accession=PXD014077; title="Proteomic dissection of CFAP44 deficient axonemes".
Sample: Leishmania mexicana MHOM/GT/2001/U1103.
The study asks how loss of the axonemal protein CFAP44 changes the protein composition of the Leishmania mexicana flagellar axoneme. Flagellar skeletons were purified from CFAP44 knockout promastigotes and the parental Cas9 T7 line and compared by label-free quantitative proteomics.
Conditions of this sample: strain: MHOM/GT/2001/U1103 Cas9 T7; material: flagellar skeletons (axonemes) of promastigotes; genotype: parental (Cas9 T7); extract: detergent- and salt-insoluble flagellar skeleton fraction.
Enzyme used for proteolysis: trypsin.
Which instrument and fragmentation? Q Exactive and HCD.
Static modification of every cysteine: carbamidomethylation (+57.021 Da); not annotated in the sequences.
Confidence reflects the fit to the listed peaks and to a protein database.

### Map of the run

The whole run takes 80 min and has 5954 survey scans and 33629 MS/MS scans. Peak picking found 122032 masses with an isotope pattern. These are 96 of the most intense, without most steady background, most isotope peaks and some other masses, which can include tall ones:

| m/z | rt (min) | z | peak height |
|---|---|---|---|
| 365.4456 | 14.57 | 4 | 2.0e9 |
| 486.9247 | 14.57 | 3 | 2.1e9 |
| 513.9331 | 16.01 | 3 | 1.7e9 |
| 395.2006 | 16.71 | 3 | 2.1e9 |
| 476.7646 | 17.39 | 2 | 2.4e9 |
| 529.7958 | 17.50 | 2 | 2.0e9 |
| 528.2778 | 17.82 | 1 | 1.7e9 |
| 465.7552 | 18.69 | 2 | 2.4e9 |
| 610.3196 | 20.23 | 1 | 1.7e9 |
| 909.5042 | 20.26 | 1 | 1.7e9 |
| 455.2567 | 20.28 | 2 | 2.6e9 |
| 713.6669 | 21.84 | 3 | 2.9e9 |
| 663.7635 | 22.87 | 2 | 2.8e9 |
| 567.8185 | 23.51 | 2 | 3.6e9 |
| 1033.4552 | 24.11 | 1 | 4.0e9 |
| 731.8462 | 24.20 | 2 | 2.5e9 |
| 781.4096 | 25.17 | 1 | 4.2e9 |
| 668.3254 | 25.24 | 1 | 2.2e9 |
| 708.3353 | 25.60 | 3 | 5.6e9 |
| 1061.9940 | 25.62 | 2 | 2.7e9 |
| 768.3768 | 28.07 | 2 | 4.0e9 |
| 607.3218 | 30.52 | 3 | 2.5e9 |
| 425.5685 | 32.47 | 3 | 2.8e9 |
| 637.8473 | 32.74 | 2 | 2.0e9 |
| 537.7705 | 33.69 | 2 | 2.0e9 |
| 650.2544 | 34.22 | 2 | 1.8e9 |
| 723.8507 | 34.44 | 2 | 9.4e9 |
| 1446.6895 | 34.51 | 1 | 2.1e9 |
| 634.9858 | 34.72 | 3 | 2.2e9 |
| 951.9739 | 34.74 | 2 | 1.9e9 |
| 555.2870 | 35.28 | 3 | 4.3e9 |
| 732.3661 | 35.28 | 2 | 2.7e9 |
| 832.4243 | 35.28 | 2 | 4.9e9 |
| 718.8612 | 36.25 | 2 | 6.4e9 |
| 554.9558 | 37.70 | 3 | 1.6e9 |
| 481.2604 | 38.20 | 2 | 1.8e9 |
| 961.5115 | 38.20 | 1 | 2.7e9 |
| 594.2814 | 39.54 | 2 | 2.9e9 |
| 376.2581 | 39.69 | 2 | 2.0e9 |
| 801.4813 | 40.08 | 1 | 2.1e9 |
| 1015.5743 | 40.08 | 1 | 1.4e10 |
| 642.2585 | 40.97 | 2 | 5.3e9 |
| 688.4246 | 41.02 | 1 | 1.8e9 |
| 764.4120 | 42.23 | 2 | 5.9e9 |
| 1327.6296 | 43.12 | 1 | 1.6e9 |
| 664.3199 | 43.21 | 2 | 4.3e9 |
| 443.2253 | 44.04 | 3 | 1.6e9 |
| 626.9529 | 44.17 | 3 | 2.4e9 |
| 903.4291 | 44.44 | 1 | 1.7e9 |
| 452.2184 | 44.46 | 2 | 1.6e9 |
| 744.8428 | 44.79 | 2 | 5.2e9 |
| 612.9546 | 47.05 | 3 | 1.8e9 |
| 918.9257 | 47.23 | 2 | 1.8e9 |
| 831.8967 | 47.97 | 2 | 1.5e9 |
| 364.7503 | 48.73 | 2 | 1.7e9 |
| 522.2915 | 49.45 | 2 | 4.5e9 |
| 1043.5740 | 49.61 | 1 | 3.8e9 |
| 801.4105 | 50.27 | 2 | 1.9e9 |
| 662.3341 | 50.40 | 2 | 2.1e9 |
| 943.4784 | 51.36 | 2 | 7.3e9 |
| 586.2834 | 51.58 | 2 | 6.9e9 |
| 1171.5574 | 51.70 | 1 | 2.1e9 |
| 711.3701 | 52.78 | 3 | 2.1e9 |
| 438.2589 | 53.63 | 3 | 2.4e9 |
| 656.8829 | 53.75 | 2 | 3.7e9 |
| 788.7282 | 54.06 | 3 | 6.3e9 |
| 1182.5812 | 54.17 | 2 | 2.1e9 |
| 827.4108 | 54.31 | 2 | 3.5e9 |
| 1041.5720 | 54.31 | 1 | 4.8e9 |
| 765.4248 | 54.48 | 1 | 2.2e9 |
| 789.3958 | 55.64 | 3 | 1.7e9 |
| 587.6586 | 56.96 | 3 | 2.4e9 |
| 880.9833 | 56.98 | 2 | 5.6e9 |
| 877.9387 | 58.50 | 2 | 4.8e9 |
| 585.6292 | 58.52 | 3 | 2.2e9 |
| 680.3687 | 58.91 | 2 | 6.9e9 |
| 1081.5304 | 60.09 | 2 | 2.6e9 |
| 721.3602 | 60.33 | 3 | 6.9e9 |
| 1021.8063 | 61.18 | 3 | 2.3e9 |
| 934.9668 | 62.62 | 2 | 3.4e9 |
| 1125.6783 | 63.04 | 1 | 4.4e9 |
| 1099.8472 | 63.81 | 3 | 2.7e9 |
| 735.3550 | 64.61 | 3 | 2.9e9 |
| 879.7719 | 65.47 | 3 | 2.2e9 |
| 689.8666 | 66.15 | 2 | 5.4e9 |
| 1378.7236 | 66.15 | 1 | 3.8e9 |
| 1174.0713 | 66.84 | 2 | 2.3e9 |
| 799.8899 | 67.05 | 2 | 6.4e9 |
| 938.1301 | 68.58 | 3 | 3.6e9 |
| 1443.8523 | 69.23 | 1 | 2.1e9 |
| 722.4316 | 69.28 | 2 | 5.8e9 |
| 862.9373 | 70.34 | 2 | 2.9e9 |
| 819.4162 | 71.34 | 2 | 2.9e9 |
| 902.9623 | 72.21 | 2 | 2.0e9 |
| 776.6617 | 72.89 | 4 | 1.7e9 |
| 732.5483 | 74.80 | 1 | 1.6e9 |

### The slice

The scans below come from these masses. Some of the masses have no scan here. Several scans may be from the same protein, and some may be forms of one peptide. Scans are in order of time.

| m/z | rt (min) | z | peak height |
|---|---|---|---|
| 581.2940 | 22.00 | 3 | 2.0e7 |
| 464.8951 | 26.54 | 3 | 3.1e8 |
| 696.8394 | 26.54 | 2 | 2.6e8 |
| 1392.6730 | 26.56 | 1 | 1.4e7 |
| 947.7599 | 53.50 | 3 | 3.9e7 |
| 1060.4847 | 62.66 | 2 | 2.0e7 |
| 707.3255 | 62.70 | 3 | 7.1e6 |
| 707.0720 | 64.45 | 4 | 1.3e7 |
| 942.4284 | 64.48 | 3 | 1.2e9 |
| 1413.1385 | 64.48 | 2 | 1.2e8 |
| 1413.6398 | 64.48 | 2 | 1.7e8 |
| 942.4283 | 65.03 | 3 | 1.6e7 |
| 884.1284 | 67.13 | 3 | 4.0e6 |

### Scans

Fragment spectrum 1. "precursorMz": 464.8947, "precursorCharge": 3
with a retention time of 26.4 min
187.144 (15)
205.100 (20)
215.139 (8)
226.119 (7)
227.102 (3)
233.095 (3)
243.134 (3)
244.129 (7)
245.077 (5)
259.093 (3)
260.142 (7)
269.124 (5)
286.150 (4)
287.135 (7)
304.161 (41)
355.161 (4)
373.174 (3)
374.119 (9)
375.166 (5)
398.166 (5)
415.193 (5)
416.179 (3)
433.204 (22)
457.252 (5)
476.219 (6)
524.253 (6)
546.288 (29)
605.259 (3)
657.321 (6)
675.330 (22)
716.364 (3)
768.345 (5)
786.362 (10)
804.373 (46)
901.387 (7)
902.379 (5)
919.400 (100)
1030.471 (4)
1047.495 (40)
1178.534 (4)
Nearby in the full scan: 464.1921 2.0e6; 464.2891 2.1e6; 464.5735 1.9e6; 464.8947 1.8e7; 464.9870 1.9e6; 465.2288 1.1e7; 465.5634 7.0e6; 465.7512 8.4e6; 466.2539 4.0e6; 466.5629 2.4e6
Peak labels:
187.144 a2
205.100 int. TM-CO
215.139 b2
233.095 int. TM
243.134 int. EL
244.129 int. KD
245.077 int. DE
259.093 int. EE
260.142 int. MK
286.150 y2-H2O
287.135 y2-NH3
304.161 y2
355.161 int. KDE-H2O
373.174 int. KDE
374.119 int. DEE
415.193 y3-H2O
416.179 y3-NH3
433.204 y3
457.252 b4-NH3
476.219 int. TMKD
524.253 y8^2+
546.288 y4
657.321 y5-H2O
675.330 y5
786.362 y6-H2O
804.373 y6
901.387 y7-H2O
902.379 y7-NH3
919.400 y7
1030.471 y8-NH3
1047.495 y8
1178.534 y9
Best candidate: ITMKDEELEER (prob. 99%)
Protein: Uncharacterized protein (LMXM_22_0730, E9AVQ7)

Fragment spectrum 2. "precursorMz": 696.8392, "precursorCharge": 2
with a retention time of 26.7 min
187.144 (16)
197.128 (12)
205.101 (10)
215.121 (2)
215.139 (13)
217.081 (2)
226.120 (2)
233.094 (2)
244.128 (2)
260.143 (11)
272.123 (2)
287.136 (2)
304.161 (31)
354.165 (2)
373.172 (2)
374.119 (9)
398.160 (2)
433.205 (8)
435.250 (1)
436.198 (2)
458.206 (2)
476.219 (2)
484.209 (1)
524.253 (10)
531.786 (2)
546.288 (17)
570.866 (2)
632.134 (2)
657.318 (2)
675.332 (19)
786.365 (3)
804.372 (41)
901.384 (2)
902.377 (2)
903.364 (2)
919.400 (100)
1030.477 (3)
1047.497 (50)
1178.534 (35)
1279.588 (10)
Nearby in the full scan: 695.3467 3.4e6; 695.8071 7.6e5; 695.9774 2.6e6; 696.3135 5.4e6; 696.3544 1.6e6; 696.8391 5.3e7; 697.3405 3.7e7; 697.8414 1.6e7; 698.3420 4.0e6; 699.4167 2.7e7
The same neutral mass as scan 1, at another charge and at about the same time. The peaks in common include scan 1's y3, y4, y5, y6, y7, y8, y8^2+ and y9.
Peak labels:
187.144 a2
197.128 b2-H2O
205.101 int. TM-CO
215.139 b2
233.094 int. TM
244.128 int. KD
260.143 int. MK
287.136 y2-NH3
304.161 y2
373.172 int. KDE
374.119 int. DEE
433.205 y3
476.219 int. TMKD
524.253 y8^2+
546.288 y4
657.318 y5-H2O
675.332 y5
786.365 y6-H2O
804.372 y6
901.384 y7-H2O
902.377 y7-NH3
919.400 y7
1030.477 y8-NH3
1047.497 y8
1178.534 y9
1279.588 y10
Best candidate: ITMKDEELEER (prob. 99%)
Protein: Uncharacterized protein (LMXM_22_0730, E9AVQ7)

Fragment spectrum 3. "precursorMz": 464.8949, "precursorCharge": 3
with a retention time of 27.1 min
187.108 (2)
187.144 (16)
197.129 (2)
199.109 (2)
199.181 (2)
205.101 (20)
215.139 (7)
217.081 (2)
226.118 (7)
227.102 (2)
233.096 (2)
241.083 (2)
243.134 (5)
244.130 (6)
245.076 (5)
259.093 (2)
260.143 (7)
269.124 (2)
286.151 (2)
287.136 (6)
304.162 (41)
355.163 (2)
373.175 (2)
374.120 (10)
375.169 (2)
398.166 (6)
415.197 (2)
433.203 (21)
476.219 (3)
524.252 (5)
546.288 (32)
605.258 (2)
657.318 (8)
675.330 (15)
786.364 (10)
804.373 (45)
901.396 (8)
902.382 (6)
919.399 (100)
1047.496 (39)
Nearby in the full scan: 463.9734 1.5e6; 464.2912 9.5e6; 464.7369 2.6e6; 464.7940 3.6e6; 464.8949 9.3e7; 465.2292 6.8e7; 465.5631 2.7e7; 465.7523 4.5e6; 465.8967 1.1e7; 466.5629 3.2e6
Same precursor as scan 1. The peaks in common include that scan's y2, y3, y4, y5, y6, y7, y8 and y8^2+.
Peak labels:
187.144 a2
197.129 b2-H2O
205.101 int. TM-CO
215.139 b2
217.081 int. DE-CO
233.096 int. TM
241.083 int. EE-H2O
243.134 int. EL
244.130 int. KD
245.076 int. DE
259.093 int. EE
260.143 int. MK
286.151 y2-H2O
287.136 y2-NH3
304.162 y2
355.163 int. KDE-H2O
373.175 int. KDE
374.120 int. DEE
375.169 int. MKD
415.197 y3-H2O
433.203 y3
476.219 int. TMKD
524.252 y8^2+
546.288 y4
657.318 y5-H2O
675.330 y5
786.364 y6-H2O
804.373 y6
901.396 y7-H2O
902.382 y7-NH3
919.399 y7
1047.496 y8
Best candidate: ITMKDEELEER (prob. 99%)
Protein: Uncharacterized protein (LMXM_22_0730, E9AVQ7)

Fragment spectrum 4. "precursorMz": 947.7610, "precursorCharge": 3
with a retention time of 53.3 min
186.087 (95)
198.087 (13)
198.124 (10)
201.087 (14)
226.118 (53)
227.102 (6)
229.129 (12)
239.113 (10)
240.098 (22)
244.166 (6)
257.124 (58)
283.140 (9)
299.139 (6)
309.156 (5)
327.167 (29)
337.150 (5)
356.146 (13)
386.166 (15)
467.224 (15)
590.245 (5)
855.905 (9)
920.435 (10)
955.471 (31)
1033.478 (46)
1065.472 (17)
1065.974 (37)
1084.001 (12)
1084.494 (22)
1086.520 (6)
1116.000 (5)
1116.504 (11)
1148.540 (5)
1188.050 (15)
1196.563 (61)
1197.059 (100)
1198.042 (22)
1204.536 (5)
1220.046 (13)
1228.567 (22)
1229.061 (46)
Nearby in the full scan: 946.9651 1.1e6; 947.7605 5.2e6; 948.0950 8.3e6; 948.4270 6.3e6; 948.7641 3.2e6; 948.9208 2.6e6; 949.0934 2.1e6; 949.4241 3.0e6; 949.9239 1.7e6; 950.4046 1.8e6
Peak labels:
186.087 b2
229.129 a3
239.113 b3-H2O
240.098 b3-NH3
257.124 b3
309.156 int. PQT-H2O
327.167 int. PQT
356.146 int. PEE
386.166 b4
467.224 y3
590.245 int. PEEYA
1033.478 y17-CH4SO^2+
1065.472 y17^2+
1065.974 y17^2+ M+1
1084.001 y18-CH4SO^2+
1084.494 y18-CH4SO^2+ M+1
1116.000 y18^2+
1116.504 y18^2+ M+1
1196.563 y20-CH4SO^2+
1197.059 y20-CH4SO^2+ M+1
1220.046 y20-NH3^2+
1228.567 y20^2+
1229.061 y20^2+ M+1
Best candidate: NAAEPQTPEEYAAAIEEM[+15.9949]RQEYER (prob. 90%)
Protein: Uncharacterized protein (LMXM_22_0730, E9AVQ7)

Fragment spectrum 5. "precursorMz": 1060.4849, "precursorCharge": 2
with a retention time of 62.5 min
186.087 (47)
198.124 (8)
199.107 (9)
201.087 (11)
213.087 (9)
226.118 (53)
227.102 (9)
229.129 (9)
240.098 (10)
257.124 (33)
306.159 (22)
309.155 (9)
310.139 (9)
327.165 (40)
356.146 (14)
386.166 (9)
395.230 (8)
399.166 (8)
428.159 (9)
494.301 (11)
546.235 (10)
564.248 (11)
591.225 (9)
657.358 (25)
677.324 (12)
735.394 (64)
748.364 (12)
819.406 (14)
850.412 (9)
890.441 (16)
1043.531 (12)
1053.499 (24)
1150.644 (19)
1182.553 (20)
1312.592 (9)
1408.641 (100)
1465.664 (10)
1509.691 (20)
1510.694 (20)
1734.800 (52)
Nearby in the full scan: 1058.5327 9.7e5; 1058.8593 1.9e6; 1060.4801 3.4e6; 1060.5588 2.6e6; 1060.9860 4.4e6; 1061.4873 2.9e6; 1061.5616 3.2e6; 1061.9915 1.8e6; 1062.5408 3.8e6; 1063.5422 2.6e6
Relative to scan 4, this peptide measures about 721.31 Da lighter. The peaks in common include that scan's b2, b3 and b4.
Peak labels:
186.087 b2
198.124 int. PQ-CO
199.107 int. TP
201.087 int. AE
226.118 int. PQ
227.102 int. EP
229.129 a3
240.098 b3-NH3
257.124 b3
306.159 y2
309.155 int. PQT-H2O
327.165 int. PQT
356.146 int. PEE
386.166 b4
546.235 y4-H2O
564.248 y4
677.324 y5
748.364 y6
819.406 y7
890.441 y8
1053.499 y9
1182.553 y10
1408.641 y12
1509.691 y13
1510.694 y13 M+1
1734.800 y15
Best candidate: NAAEPQTPEEYAAAIEEMR (prob. 99%)
Protein: Uncharacterized protein (LMXM_22_0730, E9AVQ7)

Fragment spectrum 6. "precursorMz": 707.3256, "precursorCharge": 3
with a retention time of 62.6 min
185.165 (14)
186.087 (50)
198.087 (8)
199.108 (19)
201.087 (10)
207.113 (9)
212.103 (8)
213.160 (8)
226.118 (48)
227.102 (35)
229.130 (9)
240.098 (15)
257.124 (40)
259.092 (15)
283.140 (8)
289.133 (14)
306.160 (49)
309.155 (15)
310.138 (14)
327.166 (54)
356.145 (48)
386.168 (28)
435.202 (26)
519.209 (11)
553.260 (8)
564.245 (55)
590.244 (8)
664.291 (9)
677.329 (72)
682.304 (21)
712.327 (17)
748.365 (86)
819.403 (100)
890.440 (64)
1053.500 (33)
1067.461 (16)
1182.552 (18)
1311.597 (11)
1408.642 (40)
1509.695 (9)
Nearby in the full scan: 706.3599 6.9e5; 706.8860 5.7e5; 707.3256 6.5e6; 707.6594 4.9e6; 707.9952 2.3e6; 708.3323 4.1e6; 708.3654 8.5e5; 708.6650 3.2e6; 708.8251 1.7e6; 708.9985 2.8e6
The same neutral mass as scan 5, at another charge and at about the same time. The peaks in common include scan 5's y5, y6, y7, y8, y9, y10, y12 and y13.
Peak labels:
186.087 b2
199.108 int. TP
201.087 int. AE
226.118 int. PQ
227.102 int. EP
229.130 a3
240.098 b3-NH3
257.124 b3
259.092 int. EE
289.133 y2-NH3
306.160 y2
309.155 int. PQT-H2O
327.166 int. PQT
356.145 int. PEE
386.168 b4
435.202 y3
519.209 int. PEEY
553.260 int. PQTPE
564.245 y4
590.244 int. PEEYA
677.329 y5
682.304 int. PQTPEE
712.327 b7
748.365 y6
819.403 y7
890.440 y8
1053.500 y9
1067.461 b10
1182.552 y10
1311.597 y11
1408.642 y12
1509.695 y13
Best candidate: NAAEPQTPEEYAAAIEEMR (prob. 99%)
Protein: Uncharacterized protein (LMXM_22_0730, E9AVQ7)

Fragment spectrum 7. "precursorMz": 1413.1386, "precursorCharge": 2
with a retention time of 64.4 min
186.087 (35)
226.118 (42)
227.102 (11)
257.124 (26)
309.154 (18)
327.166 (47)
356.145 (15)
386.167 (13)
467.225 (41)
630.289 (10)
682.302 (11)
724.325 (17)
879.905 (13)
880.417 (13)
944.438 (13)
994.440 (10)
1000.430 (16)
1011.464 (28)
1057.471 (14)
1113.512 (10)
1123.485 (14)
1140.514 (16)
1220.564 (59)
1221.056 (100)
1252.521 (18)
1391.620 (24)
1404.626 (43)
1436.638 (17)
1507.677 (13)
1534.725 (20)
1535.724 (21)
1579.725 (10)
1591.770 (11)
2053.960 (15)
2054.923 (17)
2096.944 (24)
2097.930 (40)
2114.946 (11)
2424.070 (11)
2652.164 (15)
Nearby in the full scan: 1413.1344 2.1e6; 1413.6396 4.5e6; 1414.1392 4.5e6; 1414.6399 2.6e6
Against scan 4, this peptide measures about 16.00 Da lighter. The peaks in common include scan 4's b2, b3, b4 and y3. Moved by the same mass, divided by the ion's charge: that scan's y17^2+ to 1057.471, y20^2+ to 1220.564.
Peak labels:
186.087 b2
226.118 int. PQ
227.102 int. EP
257.124 b3
309.154 int. PQT-H2O
327.166 int. PQT
356.145 int. PEE
386.167 b4
467.225 y3
682.302 int. PQTPEE
724.325 y5
879.905 y14^2+
880.417 y6
944.438 y15^2+
994.440 y7-NH3
1000.430 y16-NH3^2+
1011.464 y7
1057.471 y17^2+
1123.485 y8-NH3
1140.514 y8
1220.564 y20^2+
1221.056 y20^2+ M+1
1252.521 y9-NH3
1404.626 parent-NH3^2+
1436.638 y11-NH3
1507.677 y12-NH3
2096.944 y17-NH3
2097.930 y17-NH3 M+1
Best candidate: NAAEPQTPEEYAAAIEEMRQEYER (prob. 90%)
Protein: Uncharacterized protein (LMXM_22_0730, E9AVQ7)

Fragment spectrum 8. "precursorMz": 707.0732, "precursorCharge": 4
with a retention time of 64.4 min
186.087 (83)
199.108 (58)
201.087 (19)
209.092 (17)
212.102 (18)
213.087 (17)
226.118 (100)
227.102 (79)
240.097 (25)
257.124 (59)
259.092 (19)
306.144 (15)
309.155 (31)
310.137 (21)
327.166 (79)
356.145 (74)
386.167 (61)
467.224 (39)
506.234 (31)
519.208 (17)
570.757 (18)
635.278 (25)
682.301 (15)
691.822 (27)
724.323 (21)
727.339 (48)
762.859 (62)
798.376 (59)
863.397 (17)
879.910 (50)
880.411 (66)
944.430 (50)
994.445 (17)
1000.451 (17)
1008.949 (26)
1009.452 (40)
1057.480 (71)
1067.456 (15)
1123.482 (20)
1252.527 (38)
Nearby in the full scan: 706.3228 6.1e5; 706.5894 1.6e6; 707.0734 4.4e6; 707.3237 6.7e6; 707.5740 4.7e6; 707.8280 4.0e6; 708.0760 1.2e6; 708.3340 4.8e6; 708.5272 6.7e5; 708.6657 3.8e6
Same neutral mass as scan 7, in a different charge state and at about the same time. Shared peaks include that scan's b2, b3, b4, y3, y5, y14^2+, y15^2+ and y17^2+.
Peak labels:
186.087 b2
199.108 int. TP
201.087 int. AE
209.092 int. EP-H2O
226.118 int. PQ
227.102 int. EP
240.097 b3-NH3
257.124 b3
259.092 int. EE
306.144 int. YAA
309.155 int. PQT-H2O
327.166 int. PQT
356.145 int. PEE
386.167 b4
467.224 y3
506.234 y7^2+
519.208 int. PEEY
570.757 y8^2+
635.278 y9^2+
682.301 int. PQTPEE
691.822 y10^2+
724.323 y5
727.339 y11^2+
762.859 y12^2+
798.376 y13^2+
863.397 y6-NH3
879.910 y14^2+
880.411 y14^2+ M+1
944.430 y15^2+
994.445 y7-NH3
1008.949 y16^2+
1009.452 y16^2+ M+1
1057.480 y17^2+
1067.456 b10
1123.482 y8-NH3
1252.527 y9-NH3
Best candidate: NAAEPQTPEEYAAAIEEMRQEYER (prob. 99%)
Protein: Uncharacterized protein (LMXM_22_0730, E9AVQ7)

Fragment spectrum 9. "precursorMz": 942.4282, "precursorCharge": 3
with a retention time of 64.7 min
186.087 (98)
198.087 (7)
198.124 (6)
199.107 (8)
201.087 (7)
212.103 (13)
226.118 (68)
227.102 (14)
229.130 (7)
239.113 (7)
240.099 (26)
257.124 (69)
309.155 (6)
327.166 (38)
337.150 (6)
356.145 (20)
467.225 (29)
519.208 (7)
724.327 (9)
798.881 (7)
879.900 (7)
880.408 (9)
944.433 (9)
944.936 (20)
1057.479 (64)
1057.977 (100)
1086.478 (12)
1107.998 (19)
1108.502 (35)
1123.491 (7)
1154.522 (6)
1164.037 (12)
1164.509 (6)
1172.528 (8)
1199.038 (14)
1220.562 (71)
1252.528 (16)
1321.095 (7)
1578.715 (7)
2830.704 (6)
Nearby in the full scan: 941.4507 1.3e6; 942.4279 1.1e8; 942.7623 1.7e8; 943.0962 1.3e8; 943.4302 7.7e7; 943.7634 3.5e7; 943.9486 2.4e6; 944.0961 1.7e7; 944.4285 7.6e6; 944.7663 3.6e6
Same neutral mass as scan 7, at another charge and at about the same time. The peaks in common include scan 7's b2, b3, y3, y5, y14^2+, y15^2+, y17^2+ and y20^2+.
Peak labels:
186.087 b2
198.124 int. PQ-CO
199.107 int. TP
201.087 int. AE
226.118 int. PQ
227.102 int. EP
229.130 a3
239.113 b3-H2O
240.099 b3-NH3
257.124 b3
309.155 int. PQT-H2O
327.166 int. PQT
356.145 int. PEE
467.225 y3
519.208 int. PEEY
724.327 y5
879.900 y14^2+
880.408 y14^2+ M+1
944.433 y15^2+
1057.479 y17^2+
1057.977 y17^2+ M+1
1107.998 y18^2+
1108.502 y18^2+ M+1
1123.491 y8-NH3
1220.562 y20^2+
1252.528 y9-NH3
1578.715 y13-NH3
Best candidate: NAAEPQTPEEYAAAIEEMRQEYER (prob. 90%)
Protein: Uncharacterized protein (LMXM_22_0730, E9AVQ7)

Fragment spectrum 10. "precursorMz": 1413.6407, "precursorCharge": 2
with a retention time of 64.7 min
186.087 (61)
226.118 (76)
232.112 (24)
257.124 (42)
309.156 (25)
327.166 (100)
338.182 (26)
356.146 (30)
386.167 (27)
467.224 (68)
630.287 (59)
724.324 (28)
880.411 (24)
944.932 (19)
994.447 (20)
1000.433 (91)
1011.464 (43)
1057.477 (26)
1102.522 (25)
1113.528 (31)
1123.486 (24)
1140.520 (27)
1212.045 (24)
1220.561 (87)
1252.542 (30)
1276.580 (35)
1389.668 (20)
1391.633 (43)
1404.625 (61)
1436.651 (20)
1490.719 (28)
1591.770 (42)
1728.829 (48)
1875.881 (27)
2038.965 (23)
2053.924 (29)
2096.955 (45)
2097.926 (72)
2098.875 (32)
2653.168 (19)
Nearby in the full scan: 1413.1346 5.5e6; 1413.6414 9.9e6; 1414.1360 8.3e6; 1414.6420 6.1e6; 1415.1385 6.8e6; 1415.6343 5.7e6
Peak labels:
186.087 b2
226.118 int. PQ
257.124 b3
309.156 int. PQT-H2O
327.166 int. PQT
356.146 int. PEE
386.167 b4
467.224 y3
724.324 y5
994.447 y7-NH3
1000.433 y16-NH3^2+
1011.464 y7
1057.477 y17^2+
1123.486 y8-NH3
1140.520 y8
1212.045 y20-NH3^2+
1220.561 y20^2+
1404.625 parent-NH3^2+
1436.651 y11-NH3
Best candidate: NAAEPQTPEEYAAAIEEMRQEYER isolated at M+1 (prob. 90%)
Protein: Uncharacterized protein (LMXM_22_0730, E9AVQ7)

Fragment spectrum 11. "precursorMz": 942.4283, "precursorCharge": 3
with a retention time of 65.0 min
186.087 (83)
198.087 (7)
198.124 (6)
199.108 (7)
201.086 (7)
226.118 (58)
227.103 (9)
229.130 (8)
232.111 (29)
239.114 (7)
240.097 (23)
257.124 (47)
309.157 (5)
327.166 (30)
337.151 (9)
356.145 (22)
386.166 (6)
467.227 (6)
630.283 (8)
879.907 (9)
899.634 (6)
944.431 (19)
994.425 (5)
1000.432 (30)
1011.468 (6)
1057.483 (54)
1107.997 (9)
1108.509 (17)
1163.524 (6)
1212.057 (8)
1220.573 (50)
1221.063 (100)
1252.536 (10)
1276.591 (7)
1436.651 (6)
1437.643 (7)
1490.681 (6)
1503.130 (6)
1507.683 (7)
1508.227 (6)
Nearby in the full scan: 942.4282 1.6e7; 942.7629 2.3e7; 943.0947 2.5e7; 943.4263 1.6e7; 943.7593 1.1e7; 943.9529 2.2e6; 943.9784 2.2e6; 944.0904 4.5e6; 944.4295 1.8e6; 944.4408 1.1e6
The same precursor as scan 9 and at about the same time. Recurring here: that scan's b2, b3, y3, y14^2+, y15^2+, y17^2+, y18^2+ and y20^2+.
Peak labels:
186.087 b2
198.124 int. PQ-CO
199.108 int. TP
201.086 int. AE
226.118 int. PQ
227.103 int. EP
229.130 a3
239.114 b3-H2O
240.097 b3-NH3
257.124 b3
309.157 int. PQT-H2O
327.166 int. PQT
356.145 int. PEE
386.166 b4
467.227 y3
879.907 y14^2+
944.431 y15^2+
994.425 y7-NH3
1000.432 y16-NH3^2+
1011.468 y7
1057.483 y17^2+
1107.997 y18^2+
1163.524 y19-NH3^2+
1212.057 y20-NH3^2+
1220.573 y20^2+
1252.536 y9-NH3
1436.651 y11-NH3
1437.643 y11-NH3 M+1
1507.683 y12-NH3
Best candidate: NAAEPQTPEEYAAAIEEMRQEYER (prob. 90%)
Protein: Uncharacterized protein (LMXM_22_0730, E9AVQ7)

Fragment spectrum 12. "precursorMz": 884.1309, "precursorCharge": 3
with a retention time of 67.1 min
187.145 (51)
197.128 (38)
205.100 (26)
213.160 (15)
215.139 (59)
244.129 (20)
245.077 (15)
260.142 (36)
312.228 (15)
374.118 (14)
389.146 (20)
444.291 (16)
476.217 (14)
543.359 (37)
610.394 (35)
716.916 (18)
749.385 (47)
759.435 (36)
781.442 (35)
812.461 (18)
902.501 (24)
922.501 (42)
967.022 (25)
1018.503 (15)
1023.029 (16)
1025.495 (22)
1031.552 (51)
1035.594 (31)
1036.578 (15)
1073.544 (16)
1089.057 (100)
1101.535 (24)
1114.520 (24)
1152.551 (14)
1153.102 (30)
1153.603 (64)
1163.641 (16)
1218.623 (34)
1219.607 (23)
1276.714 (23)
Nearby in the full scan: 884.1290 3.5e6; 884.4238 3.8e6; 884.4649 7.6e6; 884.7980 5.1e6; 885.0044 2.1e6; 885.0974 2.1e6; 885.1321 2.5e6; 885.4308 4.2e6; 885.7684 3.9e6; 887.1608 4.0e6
Peak labels:
187.145 a2
197.128 b2-H2O
215.139 b2
244.129 int. KD
245.077 int. DE
260.142 int. MK
374.118 int. DEE
444.291 y4
476.217 int. TMKD
543.359 y5
716.916 y12^2+
759.435 y7
781.442 y13^2+
902.501 y15^2+
922.501 y8
967.022 y16^2+
1023.029 y17-NH3^2+
1031.552 y17^2+
1035.594 y9
1089.057 y18^2+
1153.102 y19^2+
1153.603 y19^2+ M+1
1163.641 y10
1218.623 y20^2+
1276.714 y11
Best candidate: ITMKDEELEERLQLYSEVVGLR (prob. 99%)
Protein: Uncharacterized protein (LMXM_22_0730, E9AVQ7)

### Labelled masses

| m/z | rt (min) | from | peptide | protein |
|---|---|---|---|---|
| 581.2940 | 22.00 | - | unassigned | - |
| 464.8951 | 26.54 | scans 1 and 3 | ITMKDEELEER | Uncharacterized protein (E9AVQ7) |
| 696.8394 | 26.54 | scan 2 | ITMKDEELEER | Uncharacterized protein (E9AVQ7) |
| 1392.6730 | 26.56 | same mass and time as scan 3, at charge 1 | ITMKDEELEER | Uncharacterized protein (E9AVQ7) |
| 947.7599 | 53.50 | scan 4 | NAAEPQTPEEYAAAIEEM[+15.9949]RQEYER | Uncharacterized protein (E9AVQ7) |
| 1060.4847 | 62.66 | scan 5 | NAAEPQTPEEYAAAIEEMR | Uncharacterized protein (E9AVQ7) |
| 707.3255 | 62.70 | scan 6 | NAAEPQTPEEYAAAIEEMR | Uncharacterized protein (E9AVQ7) |
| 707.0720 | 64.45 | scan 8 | NAAEPQTPEEYAAAIEEMRQEYER | Uncharacterized protein (E9AVQ7) |
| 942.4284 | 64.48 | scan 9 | NAAEPQTPEEYAAAIEEMRQEYER | Uncharacterized protein (E9AVQ7) |
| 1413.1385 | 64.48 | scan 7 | NAAEPQTPEEYAAAIEEMRQEYER | Uncharacterized protein (E9AVQ7) |
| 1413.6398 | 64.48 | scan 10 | NAAEPQTPEEYAAAIEEMRQEYER isolated at M+1 | Uncharacterized protein (E9AVQ7) |
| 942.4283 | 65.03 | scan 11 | NAAEPQTPEEYAAAIEEMRQEYER | Uncharacterized protein (E9AVQ7) |
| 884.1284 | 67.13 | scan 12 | ITMKDEELEERLQLYSEVVGLR | Uncharacterized protein (E9AVQ7) |

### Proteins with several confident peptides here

- Scans 1, 2, 3, 4, 5, 6, 7, 8, 9, 10, 11 and 12: 4 peptides of Uncharacterized protein (LMXM_22_0730, E9AVQ7). These scans cover residues 104-149 of its 416 residues.